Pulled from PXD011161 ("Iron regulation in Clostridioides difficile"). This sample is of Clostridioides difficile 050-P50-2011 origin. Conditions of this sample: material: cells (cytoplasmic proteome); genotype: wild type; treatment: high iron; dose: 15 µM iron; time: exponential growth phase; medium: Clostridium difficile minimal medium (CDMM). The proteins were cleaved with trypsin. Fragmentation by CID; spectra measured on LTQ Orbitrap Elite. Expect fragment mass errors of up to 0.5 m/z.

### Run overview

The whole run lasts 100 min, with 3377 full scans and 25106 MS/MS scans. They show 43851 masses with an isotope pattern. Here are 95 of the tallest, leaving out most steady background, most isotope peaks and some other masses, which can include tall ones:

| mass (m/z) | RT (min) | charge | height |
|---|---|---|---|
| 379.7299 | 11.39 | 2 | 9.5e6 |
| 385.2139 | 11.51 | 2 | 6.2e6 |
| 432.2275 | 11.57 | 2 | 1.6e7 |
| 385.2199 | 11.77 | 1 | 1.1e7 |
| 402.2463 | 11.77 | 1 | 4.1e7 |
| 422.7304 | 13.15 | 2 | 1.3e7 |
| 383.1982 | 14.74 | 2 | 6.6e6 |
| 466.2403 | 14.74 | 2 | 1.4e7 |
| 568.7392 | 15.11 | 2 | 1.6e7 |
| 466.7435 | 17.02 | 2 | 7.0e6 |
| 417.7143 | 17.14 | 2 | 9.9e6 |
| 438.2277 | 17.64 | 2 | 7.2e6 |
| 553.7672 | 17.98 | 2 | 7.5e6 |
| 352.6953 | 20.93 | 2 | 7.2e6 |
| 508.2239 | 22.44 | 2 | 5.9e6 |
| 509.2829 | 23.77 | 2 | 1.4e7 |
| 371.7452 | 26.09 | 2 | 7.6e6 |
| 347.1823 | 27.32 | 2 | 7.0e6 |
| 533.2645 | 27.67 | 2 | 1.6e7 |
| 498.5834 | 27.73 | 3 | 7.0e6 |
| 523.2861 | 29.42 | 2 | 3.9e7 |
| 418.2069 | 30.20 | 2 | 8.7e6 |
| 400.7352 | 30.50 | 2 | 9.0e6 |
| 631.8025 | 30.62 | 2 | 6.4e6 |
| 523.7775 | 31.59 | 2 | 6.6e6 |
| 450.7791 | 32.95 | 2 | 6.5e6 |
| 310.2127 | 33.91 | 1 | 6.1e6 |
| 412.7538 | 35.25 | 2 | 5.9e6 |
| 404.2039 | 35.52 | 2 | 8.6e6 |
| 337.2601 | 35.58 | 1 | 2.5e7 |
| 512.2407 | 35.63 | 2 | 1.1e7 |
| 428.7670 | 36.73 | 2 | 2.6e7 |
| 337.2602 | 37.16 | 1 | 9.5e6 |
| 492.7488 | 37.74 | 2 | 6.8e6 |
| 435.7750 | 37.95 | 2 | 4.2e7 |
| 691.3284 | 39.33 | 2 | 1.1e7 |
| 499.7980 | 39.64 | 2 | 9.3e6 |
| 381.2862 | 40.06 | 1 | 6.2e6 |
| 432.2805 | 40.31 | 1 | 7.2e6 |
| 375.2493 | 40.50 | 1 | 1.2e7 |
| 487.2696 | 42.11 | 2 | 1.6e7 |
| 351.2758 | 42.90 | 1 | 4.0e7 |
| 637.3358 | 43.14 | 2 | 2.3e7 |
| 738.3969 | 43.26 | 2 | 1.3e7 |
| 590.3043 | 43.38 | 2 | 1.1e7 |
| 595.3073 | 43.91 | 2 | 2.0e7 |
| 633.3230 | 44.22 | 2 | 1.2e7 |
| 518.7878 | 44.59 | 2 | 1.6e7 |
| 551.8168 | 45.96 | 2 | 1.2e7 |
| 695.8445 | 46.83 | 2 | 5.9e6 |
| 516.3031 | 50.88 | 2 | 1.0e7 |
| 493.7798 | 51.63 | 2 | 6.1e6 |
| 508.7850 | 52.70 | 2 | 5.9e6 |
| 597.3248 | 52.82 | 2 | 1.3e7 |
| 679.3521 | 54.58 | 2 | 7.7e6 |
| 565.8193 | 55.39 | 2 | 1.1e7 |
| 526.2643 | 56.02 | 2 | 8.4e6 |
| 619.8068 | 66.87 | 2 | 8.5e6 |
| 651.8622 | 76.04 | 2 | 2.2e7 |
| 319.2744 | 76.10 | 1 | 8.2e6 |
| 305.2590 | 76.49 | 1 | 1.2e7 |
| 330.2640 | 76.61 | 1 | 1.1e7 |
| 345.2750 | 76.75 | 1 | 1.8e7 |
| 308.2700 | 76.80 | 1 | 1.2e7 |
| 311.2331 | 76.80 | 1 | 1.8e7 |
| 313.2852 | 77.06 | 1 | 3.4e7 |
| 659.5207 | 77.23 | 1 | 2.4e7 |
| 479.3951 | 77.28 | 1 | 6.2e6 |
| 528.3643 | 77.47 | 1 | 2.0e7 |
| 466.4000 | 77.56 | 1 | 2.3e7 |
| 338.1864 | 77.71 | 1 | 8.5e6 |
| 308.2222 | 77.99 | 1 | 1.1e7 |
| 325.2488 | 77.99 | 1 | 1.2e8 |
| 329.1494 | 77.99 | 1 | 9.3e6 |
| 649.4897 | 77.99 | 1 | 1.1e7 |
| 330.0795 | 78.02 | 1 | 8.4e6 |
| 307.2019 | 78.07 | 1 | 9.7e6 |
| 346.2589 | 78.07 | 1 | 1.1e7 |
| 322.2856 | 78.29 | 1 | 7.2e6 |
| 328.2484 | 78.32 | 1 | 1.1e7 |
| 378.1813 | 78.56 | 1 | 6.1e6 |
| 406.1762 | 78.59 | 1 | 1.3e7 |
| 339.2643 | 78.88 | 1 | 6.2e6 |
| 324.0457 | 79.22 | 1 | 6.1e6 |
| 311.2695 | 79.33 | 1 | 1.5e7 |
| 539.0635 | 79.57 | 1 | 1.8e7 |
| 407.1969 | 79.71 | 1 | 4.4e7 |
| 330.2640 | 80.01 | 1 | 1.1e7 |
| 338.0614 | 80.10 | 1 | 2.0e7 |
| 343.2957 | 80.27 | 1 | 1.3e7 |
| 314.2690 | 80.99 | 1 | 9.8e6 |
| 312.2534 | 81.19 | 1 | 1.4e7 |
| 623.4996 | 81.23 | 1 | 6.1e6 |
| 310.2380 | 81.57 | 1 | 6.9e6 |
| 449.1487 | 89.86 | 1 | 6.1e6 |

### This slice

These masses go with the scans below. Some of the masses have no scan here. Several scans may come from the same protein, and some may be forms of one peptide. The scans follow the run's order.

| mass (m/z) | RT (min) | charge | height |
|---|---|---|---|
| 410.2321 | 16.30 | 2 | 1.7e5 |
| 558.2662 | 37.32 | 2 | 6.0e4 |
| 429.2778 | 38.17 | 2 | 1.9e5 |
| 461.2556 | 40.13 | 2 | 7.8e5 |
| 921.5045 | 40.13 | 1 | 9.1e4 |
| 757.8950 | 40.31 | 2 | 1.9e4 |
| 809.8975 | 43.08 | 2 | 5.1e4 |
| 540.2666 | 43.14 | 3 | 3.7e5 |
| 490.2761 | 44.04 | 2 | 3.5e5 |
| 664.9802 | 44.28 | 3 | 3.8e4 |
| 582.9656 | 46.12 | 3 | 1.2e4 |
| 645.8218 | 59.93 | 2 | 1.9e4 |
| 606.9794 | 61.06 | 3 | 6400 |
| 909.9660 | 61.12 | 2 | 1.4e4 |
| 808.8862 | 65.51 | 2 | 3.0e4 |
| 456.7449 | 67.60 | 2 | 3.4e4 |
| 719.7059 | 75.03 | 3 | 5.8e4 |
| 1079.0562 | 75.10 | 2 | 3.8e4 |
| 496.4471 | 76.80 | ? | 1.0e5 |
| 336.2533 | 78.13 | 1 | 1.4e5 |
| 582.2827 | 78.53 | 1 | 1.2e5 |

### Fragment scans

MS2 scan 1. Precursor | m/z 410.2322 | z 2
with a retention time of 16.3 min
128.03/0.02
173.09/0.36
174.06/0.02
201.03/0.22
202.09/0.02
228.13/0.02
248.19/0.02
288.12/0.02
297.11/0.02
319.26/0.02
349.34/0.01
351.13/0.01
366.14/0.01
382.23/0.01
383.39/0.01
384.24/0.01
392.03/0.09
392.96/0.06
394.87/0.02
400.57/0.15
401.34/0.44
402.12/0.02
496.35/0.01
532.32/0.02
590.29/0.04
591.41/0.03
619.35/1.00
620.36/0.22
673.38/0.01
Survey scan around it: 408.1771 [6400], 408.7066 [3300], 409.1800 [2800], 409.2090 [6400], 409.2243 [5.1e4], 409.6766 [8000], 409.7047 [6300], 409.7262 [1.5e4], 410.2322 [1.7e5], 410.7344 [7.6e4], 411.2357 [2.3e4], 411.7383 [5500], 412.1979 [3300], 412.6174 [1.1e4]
Peptide matches:
#1 SISNVATK	99%
Peaks accounted for: a2 = 173.09, b2 = 201.03, y2 = 248.19, b3 = 288.12, y3 = 319.26, precursor-18^2 = 401.34, y5 = 532.32, y6 = 619.35, y6 isotope = 620.36, b7 = 673.38

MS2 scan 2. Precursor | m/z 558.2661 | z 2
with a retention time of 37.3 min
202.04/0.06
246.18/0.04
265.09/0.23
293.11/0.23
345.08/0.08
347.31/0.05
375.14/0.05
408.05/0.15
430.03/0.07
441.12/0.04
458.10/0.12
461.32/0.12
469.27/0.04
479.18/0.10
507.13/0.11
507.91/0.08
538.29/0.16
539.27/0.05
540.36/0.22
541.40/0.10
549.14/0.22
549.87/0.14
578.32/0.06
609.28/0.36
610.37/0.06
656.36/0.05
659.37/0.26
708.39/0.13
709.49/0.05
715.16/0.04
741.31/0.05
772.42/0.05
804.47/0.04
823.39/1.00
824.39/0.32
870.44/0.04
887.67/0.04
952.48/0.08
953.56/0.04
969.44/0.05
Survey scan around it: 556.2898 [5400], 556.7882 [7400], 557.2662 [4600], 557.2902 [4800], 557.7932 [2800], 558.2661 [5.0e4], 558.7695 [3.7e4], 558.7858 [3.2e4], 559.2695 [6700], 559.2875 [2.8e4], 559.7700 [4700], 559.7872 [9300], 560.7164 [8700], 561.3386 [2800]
Peptide matches:
#1 YEDVAYEVK	99%
Peaks accounted for: y2 = 246.18, a2 = 265.09, b2 = 293.11, y3 = 375.14, b3 = 408.05, a4 = 479.18, b4 = 507.13, y4 = 538.29, y4 isotope = 539.27, precursor-18^2 = 549.14, b5 = 578.32, y5 = 609.28, y5 isotope = 610.37, y6 = 708.39, y6 isotope = 709.49, b6 = 741.31, y7 = 823.39, y7 isotope = 824.39, b7 = 870.44, y8 = 952.48, y8 isotope = 953.56, b8 = 969.44

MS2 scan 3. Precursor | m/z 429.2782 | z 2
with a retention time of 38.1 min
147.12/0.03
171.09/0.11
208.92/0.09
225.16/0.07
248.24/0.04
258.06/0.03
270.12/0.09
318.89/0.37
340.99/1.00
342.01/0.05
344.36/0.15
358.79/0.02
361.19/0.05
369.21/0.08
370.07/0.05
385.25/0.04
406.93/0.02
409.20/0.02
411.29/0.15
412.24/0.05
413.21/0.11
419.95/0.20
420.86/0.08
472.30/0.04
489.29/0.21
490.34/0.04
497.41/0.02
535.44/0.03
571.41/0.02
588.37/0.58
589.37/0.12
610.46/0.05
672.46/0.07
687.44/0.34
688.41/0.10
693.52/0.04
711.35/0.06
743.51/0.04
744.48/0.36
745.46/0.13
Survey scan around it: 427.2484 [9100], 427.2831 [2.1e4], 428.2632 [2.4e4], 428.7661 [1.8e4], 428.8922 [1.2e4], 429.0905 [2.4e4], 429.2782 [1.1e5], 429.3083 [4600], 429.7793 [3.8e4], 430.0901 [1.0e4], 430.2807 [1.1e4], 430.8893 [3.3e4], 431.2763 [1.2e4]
Peptide matches:
#1 LGVVQITK	99%
Peaks accounted for: y1 = 147.12, b2 = 171.09, y2 = 248.24, b3 = 270.12, y6^2 = 344.36, y3 = 361.19, b4 = 369.21, y4-17 = 472.30, y4 = 489.29, y4 isotope = 490.34, b5 = 497.41, y5-17 = 571.41, y5 = 588.37, y5 isotope = 589.37, b6 = 610.46, y6 = 687.44, y6 isotope = 688.41, b7-18 = 693.52, b7 = 711.35, y7 = 744.48, y7 isotope = 745.46

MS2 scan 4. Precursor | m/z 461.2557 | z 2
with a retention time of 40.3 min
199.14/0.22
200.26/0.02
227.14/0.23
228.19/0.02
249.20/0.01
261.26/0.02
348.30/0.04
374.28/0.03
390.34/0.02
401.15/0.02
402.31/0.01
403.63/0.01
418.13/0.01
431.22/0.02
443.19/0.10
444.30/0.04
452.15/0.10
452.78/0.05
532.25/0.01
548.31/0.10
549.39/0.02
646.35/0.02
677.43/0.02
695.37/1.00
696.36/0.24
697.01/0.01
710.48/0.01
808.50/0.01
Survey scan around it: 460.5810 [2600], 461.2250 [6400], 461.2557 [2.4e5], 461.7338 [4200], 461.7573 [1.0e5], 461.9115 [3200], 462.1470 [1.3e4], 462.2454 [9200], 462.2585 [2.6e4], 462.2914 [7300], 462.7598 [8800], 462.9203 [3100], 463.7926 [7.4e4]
Peptide matches:
#1 LIFSAENK	99%
Peaks accounted for: a2 = 199.14, b2 = 227.14, y6^2 = 348.30, b3 = 374.28, y3 = 390.34, y4-18 or b4-18 = 443.19, precursor-18^2 = 452.15, y5 = 548.31, y5 isotope = 549.39, y6 = 695.37, y6 isotope = 696.36

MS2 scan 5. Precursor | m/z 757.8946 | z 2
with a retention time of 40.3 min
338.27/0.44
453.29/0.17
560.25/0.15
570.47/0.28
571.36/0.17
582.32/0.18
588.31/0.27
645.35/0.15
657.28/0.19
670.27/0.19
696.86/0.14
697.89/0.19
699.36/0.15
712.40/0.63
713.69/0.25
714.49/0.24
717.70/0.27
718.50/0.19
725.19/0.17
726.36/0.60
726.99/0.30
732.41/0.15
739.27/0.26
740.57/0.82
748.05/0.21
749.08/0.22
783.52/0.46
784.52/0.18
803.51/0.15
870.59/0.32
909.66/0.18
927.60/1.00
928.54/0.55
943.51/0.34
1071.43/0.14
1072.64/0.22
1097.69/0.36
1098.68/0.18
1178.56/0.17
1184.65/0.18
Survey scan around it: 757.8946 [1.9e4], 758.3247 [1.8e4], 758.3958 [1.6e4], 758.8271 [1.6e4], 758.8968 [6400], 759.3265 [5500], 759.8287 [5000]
Peptide matches:
#1 SNESGLGSAPIAAAAAK	99%
Peaks accounted for: a6 = 560.25, b6 = 588.31, b7 = 645.35, y8 = 712.40, b8 = 732.41, precursor-18^2 = 749.08, y9 = 783.52, y9 isotope = 784.52, b9 = 803.51, y10 = 870.59, y11 = 927.60, y11 isotope = 928.54, y13 = 1097.69, y13 isotope = 1098.68, y14 = 1184.65

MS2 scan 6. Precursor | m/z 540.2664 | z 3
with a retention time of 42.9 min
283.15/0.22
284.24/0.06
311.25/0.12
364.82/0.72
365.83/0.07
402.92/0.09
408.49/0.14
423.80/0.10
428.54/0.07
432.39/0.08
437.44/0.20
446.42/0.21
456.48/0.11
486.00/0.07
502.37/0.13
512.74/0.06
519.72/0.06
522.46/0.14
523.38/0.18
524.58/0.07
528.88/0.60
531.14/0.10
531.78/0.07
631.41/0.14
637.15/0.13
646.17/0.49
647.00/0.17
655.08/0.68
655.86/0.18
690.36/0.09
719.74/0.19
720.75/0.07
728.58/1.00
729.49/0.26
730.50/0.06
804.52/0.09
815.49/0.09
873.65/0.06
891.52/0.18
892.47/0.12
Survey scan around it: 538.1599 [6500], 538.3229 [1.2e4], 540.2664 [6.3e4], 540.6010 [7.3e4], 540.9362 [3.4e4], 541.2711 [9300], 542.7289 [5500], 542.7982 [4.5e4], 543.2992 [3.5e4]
Peptide matches:
#1 YFEHINSPENQIK	99%
Peaks accounted for: a2 = 283.15, b2 = 311.25, y6^2 = 364.82, b6^2 = 402.92, y7^2 = 408.49, b7^2 = 446.42, y8-18^2 = 456.48, y4 = 502.37, y5 = 631.41, y11^2 = 655.08, b5 = 690.36, y12^2 or y6 = 728.58, b6 = 804.52, y7 = 815.49, b7 = 891.52, b7 isotope = 892.47

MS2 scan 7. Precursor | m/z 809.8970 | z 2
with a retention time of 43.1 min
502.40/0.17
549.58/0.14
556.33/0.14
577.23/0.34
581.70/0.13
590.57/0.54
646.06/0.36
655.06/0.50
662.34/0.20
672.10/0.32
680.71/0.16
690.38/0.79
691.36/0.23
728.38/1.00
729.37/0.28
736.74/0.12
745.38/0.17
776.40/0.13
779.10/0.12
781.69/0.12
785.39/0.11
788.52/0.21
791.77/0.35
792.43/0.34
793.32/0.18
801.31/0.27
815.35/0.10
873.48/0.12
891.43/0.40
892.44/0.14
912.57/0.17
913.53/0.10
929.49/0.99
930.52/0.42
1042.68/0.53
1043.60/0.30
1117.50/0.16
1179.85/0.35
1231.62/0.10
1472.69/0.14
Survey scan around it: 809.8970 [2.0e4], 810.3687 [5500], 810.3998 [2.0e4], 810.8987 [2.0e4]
The same neutral mass as scan 6, in a different charge state and at about the same time. The peaks in common include scan 6's b5, b7, y4, y7 and y11^2.
Peptide matches:
#1 YFEHINSPENQIK	99%
Peaks accounted for: y4 = 502.40, b4 = 577.23, y10^2 = 590.57, y11^2 = 655.06, a5 = 662.34, b5 = 690.38, b5 isotope = 691.36, y6 = 728.38, y6 isotope = 729.37, a6 = 776.40, y7 = 815.35, b7-18 = 873.48, b7 = 891.43, b7 isotope = 892.44, y8 = 929.49, y8 isotope = 930.52, y9 = 1042.68, y9 isotope = 1043.60, b9 = 1117.50, b10 = 1231.62, b12 = 1472.69

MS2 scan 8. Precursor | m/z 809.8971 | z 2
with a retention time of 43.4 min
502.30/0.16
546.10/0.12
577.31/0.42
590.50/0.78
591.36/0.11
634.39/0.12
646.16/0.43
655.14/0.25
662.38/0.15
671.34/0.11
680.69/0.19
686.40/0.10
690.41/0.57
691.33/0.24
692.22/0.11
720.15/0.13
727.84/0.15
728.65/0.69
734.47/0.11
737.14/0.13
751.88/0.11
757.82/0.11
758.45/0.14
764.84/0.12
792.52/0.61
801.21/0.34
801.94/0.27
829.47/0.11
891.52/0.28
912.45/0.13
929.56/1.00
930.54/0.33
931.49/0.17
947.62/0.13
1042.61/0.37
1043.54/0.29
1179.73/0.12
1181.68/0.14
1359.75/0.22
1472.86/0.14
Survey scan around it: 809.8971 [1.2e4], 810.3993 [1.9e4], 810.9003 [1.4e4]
Same precursor as scan 7 and at about the same time. Recurring here: scan 7's b5, b7, b12, y4, y8, y9, y10^2 and y11^2.
Peptide matches:
#1 YFEHINSPENQIK	99%
Peaks accounted for: y4 = 502.30, b4 = 577.31, y10^2 = 590.50, y11^2 = 655.14, a5 = 662.38, b5 = 690.41, b5 isotope = 691.33, y12^2 or y6 = 728.65, b12^2 = 737.14, precursor-18^2 = 801.21, b7 = 891.52, y8-17 = 912.45, y8 = 929.56, y8 isotope = 930.54, y9 = 1042.61, y9 isotope = 1043.54, y10 = 1179.73, b11 = 1359.75, b12 = 1472.86

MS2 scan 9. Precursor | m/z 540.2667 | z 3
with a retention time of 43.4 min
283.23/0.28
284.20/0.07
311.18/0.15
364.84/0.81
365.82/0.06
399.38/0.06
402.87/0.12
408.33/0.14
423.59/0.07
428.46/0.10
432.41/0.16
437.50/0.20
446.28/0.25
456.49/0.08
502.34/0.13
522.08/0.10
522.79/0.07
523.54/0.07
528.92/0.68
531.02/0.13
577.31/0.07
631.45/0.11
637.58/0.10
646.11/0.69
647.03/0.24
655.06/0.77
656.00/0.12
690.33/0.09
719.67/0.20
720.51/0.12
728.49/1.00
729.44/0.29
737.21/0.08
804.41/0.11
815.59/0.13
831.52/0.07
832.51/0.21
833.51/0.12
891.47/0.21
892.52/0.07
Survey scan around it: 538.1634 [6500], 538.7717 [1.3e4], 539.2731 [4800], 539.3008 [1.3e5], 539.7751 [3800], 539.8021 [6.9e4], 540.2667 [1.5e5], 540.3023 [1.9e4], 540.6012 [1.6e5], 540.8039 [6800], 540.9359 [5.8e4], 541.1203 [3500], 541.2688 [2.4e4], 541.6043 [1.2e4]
Same precursor as scan 6. The peaks in common include scan 6's b7, b7^2, y4, y5, y6^2, y7, y7^2 and y11^2.
Peptide matches:
#1 YFEHINSPENQIK	99%
Peaks accounted for: a2 = 283.23, b2 = 311.18, y6^2 = 364.84, y7-18^2 = 399.38, b6^2 = 402.87, y7^2 = 408.33, b7^2 = 446.28, y8-18^2 = 456.49, y4 = 502.34, y9^2 = 522.08, b4 = 577.31, y5 = 631.45, y11-18^2 = 646.11, y11^2 = 655.06, b5 = 690.33, y6 or y12^2 = 728.49, b12^2 = 737.21, b6 = 804.41, y7 = 815.59, b7 = 891.47, b7 isotope = 892.52

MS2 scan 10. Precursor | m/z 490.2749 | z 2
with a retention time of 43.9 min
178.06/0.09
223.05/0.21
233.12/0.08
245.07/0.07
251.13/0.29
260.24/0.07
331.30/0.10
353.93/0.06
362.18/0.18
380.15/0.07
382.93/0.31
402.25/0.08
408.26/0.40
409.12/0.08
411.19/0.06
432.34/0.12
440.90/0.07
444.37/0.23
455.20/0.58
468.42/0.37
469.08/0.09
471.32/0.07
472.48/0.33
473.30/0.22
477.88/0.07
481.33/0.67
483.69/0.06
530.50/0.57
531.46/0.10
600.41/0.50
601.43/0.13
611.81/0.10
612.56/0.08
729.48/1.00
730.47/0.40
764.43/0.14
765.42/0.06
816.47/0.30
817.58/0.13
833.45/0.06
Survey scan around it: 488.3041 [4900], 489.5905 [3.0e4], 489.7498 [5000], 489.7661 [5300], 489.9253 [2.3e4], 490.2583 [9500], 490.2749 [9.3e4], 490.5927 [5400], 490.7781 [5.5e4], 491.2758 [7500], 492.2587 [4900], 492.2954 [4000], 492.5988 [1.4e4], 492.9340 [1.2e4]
Peptide matches:
#1 YSEGVLAIK	99%
Peaks accounted for: a2 = 223.05, b2-18 = 233.12, b2 = 251.13, y2 = 260.24, y3 = 331.30, b3-18 = 362.18, b3 = 380.15, y4 = 444.37, precursor-18^2 = 481.33, y6 = 600.41, y6 isotope = 601.43, y7 = 729.48, y7 isotope = 730.47, y8 = 816.47, y8 isotope = 817.58, b8 = 833.45

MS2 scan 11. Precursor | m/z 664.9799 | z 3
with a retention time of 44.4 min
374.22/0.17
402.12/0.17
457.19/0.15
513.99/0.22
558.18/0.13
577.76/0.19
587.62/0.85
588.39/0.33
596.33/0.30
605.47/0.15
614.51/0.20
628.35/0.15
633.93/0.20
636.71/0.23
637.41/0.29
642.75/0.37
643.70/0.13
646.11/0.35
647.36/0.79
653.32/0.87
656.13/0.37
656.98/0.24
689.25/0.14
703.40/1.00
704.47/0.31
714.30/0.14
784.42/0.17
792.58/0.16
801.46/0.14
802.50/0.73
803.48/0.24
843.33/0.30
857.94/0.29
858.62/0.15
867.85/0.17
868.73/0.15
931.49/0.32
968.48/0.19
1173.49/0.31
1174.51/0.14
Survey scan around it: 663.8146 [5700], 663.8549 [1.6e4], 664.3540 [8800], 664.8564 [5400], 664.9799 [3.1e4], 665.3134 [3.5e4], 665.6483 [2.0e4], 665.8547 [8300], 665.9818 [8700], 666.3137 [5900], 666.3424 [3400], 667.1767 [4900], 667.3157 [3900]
Peptide matches:
#1 EEEKTDESNEVDTIINK	99%
Peaks accounted for: y3 = 374.22, b10^2 = 596.33, b11-18^2 = 636.71, b11^2 = 646.11, y12^2 = 689.25, y6 = 703.40, y6 isotope = 704.47, b6-18 = 714.30, y7-18 = 784.42, b14-18^2 = 801.46, y7 = 802.50, b7-18 = 843.33, b15-18^2 = 857.94, y15^2 = 867.85, y8 = 931.49

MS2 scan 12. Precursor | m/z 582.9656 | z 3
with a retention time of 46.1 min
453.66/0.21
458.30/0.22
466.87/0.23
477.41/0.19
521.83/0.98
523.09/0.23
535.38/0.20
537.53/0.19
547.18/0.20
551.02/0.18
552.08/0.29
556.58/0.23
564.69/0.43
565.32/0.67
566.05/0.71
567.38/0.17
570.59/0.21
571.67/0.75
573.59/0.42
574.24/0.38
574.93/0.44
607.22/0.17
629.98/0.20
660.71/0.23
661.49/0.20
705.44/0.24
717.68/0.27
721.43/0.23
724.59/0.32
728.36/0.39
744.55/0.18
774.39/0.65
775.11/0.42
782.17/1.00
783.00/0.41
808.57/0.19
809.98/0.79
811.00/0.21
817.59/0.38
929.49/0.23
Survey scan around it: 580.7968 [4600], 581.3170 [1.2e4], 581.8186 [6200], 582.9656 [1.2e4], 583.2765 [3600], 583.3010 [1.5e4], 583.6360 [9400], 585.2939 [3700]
Relative to scan 9, this peptide measures about 128.10 Da heavier. Shared peaks include that scan's y9^2. Moved by the same mass, divided by the ion's charge: that scan's b4 to 705.44 (b5 here), b6^2 to 466.87 (b7^2 here).
Peptide matches:
#1 KYFEHINSPENQIK	90%
Peaks accounted for: b7^2 = 466.87, y9^2 = 521.83, b5 = 705.44, y6 or y12^2 = 728.36, b12^2 = 744.55, y13^2 = 809.98, y8 = 929.49

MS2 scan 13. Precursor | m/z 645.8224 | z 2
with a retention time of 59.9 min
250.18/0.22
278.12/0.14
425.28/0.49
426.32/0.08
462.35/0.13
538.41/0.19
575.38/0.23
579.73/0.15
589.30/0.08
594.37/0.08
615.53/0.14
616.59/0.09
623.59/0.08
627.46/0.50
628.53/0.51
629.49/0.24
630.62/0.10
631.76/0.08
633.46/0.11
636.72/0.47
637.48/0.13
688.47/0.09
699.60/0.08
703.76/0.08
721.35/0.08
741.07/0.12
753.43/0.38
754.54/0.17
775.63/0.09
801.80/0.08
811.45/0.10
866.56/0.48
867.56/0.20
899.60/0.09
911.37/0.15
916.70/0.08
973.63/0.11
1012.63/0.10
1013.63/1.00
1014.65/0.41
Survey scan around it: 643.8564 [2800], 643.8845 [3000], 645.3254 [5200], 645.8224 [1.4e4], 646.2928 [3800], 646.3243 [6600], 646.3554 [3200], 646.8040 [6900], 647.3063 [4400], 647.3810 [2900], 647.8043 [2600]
Peptide matches:
#1 NYFINTYIDK	99%
Peaks accounted for: a2 = 250.18, b2 = 278.12, b3 = 425.28, b3 isotope = 426.32, y4 or b4 = 538.41, precursor-18^2 = 636.72, y6 = 753.43, y6 isotope = 754.54, y7 = 866.56, y7 isotope = 867.56, b7 = 916.70, b8-17 = 1012.63, y8 = 1013.63, y8 isotope = 1014.65

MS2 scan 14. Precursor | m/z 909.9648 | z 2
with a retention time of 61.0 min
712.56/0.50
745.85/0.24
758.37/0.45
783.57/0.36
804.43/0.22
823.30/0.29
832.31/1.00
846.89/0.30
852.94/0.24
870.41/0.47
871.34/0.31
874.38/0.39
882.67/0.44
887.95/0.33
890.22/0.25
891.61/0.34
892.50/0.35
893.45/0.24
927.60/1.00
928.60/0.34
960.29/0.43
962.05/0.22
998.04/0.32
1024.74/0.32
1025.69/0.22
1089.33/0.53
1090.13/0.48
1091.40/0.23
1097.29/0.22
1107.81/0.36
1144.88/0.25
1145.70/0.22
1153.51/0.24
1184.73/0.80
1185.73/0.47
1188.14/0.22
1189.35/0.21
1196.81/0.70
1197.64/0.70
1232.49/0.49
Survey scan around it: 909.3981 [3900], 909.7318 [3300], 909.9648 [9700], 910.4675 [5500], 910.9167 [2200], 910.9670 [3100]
Relative to scan 5, the neutral mass is about 304.14 Da heavier. The peaks in common include that scan's y8, y9, y11 and y14. Moved by the same mass: that scan's b6 to 892.50 (b9 here).
Peptide matches:
#1 GVFSN[+0.9840]ESGLGSAPIAAAAAK	85%
Peaks accounted for: y8 = 712.56, y9 = 783.57, b9 = 892.50, b9 isotope = 893.45, y11 = 927.60, y11 isotope = 928.60, y14 = 1184.73, y14 isotope = 1185.73

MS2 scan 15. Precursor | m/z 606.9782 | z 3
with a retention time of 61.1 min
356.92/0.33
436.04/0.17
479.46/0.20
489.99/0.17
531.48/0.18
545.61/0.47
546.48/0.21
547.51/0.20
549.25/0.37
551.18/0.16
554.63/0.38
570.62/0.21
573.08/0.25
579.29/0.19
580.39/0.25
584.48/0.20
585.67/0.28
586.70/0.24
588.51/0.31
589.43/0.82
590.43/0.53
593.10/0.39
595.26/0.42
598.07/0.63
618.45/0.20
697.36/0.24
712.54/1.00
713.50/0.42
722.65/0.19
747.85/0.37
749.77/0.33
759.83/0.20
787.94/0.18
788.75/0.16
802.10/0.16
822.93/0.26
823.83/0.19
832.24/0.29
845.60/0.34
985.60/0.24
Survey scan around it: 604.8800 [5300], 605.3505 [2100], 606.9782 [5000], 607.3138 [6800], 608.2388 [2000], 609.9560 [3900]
Peptide matches: none found

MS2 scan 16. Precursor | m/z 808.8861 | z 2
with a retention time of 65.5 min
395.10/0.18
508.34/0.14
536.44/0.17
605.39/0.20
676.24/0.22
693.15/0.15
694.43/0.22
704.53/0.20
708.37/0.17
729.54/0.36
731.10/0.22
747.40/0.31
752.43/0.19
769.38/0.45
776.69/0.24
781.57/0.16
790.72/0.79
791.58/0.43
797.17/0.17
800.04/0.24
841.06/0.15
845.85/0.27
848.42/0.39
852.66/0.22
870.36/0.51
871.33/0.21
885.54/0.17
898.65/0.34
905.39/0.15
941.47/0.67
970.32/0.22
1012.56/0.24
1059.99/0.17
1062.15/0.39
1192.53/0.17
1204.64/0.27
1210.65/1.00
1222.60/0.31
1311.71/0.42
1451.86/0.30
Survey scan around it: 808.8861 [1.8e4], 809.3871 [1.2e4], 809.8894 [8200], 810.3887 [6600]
Peptide matches:
#1 SAFTPTAATGGFLGATM[+15.9949]	99%
Peaks accounted for: y4 = 395.10, y5 = 508.34, b6 = 605.39, b7 = 676.24, y7-18 = 694.43, b8 = 747.40, y8 = 769.38, precursor-18^2 = 800.04, b9 = 848.42, y9 = 870.36, y9 isotope = 871.33, b10 = 905.39, y10 = 941.47, y11 = 1012.56, y13-18 = 1192.53, b13-18 = 1204.64, y13 = 1210.65, b13 = 1222.60, y14 = 1311.71, b16 = 1451.86

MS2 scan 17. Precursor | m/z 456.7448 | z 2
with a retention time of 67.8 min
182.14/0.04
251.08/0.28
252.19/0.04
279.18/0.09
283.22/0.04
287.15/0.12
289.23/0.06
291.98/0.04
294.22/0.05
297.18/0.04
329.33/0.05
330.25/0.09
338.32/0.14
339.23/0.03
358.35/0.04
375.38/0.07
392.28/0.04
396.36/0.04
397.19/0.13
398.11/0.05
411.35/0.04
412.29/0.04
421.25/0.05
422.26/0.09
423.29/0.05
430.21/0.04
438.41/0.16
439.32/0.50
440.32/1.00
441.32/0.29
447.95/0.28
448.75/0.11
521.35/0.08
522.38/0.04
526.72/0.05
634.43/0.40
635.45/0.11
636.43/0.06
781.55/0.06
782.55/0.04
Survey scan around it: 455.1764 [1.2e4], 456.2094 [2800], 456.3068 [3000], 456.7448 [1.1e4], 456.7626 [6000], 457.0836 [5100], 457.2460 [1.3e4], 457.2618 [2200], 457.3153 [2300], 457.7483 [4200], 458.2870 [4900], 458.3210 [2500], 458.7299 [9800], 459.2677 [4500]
Peptide matches:
#1 DYLNLFK	80%
Peaks accounted for: a2 = 251.08, b2 = 279.18, y2 = 294.22, b3 = 392.28, precursor-18^2 = 447.95, y4 = 521.35, y4 isotope = 522.38, y5 = 634.43, y5 isotope = 635.45

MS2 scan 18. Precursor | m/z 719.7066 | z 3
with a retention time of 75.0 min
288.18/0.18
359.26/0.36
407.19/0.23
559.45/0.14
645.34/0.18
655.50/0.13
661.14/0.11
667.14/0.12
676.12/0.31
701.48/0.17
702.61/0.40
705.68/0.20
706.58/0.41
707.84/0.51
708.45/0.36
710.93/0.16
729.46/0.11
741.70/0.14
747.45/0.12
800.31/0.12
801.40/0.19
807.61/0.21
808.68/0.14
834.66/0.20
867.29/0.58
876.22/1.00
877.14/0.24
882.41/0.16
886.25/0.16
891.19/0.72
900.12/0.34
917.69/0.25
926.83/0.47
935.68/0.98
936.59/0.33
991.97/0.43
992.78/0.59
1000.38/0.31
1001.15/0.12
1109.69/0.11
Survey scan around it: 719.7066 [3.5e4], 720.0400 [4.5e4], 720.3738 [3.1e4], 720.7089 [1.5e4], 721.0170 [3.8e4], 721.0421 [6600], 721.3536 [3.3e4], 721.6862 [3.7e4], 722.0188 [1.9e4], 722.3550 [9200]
Peptide matches:
#1 SAFTPTAATGGFLGATM[+15.9949]SLAIR	99%
Peaks accounted for: y2 = 288.18, y3 = 359.26, b4 = 407.19, y5 = 559.45, y13^2 = 655.50, b15-18^2 = 667.14, b15^2 = 676.12, b8-18 = 729.46, y15^2 = 741.70, b8 = 747.45, b17^2 = 800.31, y7 = 807.61, b18-18^2 = 834.66, y18^2 = 876.22, b19-18^2 = 891.19, b19^2 = 900.12, y19-18^2 or y9-18 = 917.69, y19^2 = 926.83, b20^2 or y9 = 935.68, b21^2 = 991.97, y20^2 = 1000.38, b12 = 1109.69

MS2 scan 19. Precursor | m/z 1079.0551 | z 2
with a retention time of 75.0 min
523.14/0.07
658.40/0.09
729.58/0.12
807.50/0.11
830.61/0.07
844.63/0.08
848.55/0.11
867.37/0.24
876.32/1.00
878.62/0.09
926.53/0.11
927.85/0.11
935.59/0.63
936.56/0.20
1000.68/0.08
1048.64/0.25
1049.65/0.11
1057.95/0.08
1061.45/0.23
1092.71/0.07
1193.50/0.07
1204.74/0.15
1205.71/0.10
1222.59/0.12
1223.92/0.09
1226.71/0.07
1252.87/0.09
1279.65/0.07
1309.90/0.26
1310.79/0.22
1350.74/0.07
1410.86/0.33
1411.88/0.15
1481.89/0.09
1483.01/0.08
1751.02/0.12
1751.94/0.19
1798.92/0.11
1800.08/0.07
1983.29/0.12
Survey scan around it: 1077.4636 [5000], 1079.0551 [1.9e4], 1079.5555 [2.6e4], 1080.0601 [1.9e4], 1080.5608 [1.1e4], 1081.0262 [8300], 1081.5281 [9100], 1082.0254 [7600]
The same neutral mass as scan 18, at another charge and at about the same time. The peaks in common include scan 18's y7, y18^2 and y19^2.
Peptide matches:
#1 SAFTPTAATGGFLGATM[+15.9949]SLAIR	99%
Peaks accounted for: b7-18 = 658.40, b8-18 = 729.58, y7 = 807.50, b9-18 = 830.61, b9 = 848.55, y18^2 = 876.32, y8 = 878.62, y19^2 = 926.53, y9 = 935.59, y9 isotope = 936.56, y10 = 1048.64, y10 isotope = 1049.65, b12-17 = 1092.71, b13-18 = 1204.74, b13-18 isotope = 1205.71, b13 = 1222.59, y12 = 1252.87, b14 = 1279.65, y13 = 1309.90, y13 isotope = 1310.79, b15 = 1350.74, y14 = 1410.86, y14 isotope = 1411.88, y15 = 1481.89, y15 isotope = 1483.01, y18 = 1751.02, b19 = 1798.92, b19 isotope = 1800.08, b21 = 1983.29

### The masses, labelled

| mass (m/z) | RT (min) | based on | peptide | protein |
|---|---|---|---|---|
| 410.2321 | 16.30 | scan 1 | SISNVATK | Sodium:alanine symporter (A0AB74R129) |
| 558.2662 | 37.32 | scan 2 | YEDVAYEVK | 5-bromo-4-chloroindolyl phosphate hydrolysis protein (A0A346UT56) |
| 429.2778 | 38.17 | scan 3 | LGVVQITK | Sodium:alanine symporter (A0AB74R129) |
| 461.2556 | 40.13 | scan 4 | LIFSAENK | Sodium:alanine symporter (A0AB74R129) |
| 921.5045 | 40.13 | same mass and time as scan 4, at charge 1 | LIFSAENK | Sodium:alanine symporter (A0AB74R129) |
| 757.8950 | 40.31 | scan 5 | SNESGLGSAPIAAAAAK | Sodium:alanine symporter (A0AB74R129) |
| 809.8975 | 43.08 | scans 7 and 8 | YFEHINSPENQIK | Sodium:alanine symporter (A0AB74R129) |
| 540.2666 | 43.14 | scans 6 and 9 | YFEHINSPENQIK | Sodium:alanine symporter (A0AB74R129) |
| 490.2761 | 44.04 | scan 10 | YSEGVLAIK | Sodium:alanine symporter (A0AB74R129) |
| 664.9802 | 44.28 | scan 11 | EEEKTDESNEVDTIINK | 5-bromo-4-chloroindolyl phosphate hydrolysis protein (A0A346UT56) |
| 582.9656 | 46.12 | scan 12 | KYFEHINSPENQIK | Sodium:alanine symporter (A0AB74R129) |
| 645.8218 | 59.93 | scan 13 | NYFINTYIDK | 5-bromo-4-chloroindolyl phosphate hydrolysis protein (A0A346UT56) |
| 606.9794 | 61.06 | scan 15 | not assigned | - |
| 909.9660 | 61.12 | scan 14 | GVFSN[+0.9840]ESGLGSAPIAAAAAK | Sodium:alanine symporter (A0AB74R129) |
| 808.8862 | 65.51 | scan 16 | SAFTPTAATGGFLGATM[+15.9949] | Sodium:alanine symporter (A0AB74R129) |
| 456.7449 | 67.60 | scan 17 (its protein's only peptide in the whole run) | DYLNLFK (uncertain) | ABC transporter permease (A0A9P3YKW8), if the peptide is right (rests on one peptide) |
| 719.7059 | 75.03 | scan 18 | SAFTPTAATGGFLGATM[+15.9949]SLAIR | Sodium:alanine symporter (A0AB74R129) |
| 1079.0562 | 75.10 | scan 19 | SAFTPTAATGGFLGATM[+15.9949]SLAIR | Sodium:alanine symporter (A0AB74R129) |
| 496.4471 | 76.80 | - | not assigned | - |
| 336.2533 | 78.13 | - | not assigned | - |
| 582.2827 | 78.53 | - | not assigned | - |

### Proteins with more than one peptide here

- Scans 1, 3, 4, 5, 6, 7, 8, 9, 10, 12, 14, 16, 18 and 19: 10 peptides of Sodium:alanine symporter (SAMEA1402366_01081, A0AB74R129). These scans cover residues 34-41, 48-55, 109-117, 204-211, 245-266, 272-291 and 439-452 of its 455 residues.
- Scans 2, 11 and 13: 3 peptides of 5-bromo-4-chloroindolyl phosphate hydrolysis protein (NCTC13307_03076, A0A346UT56). These scans cover residues 122-131 and 148-173 of its 306 residues.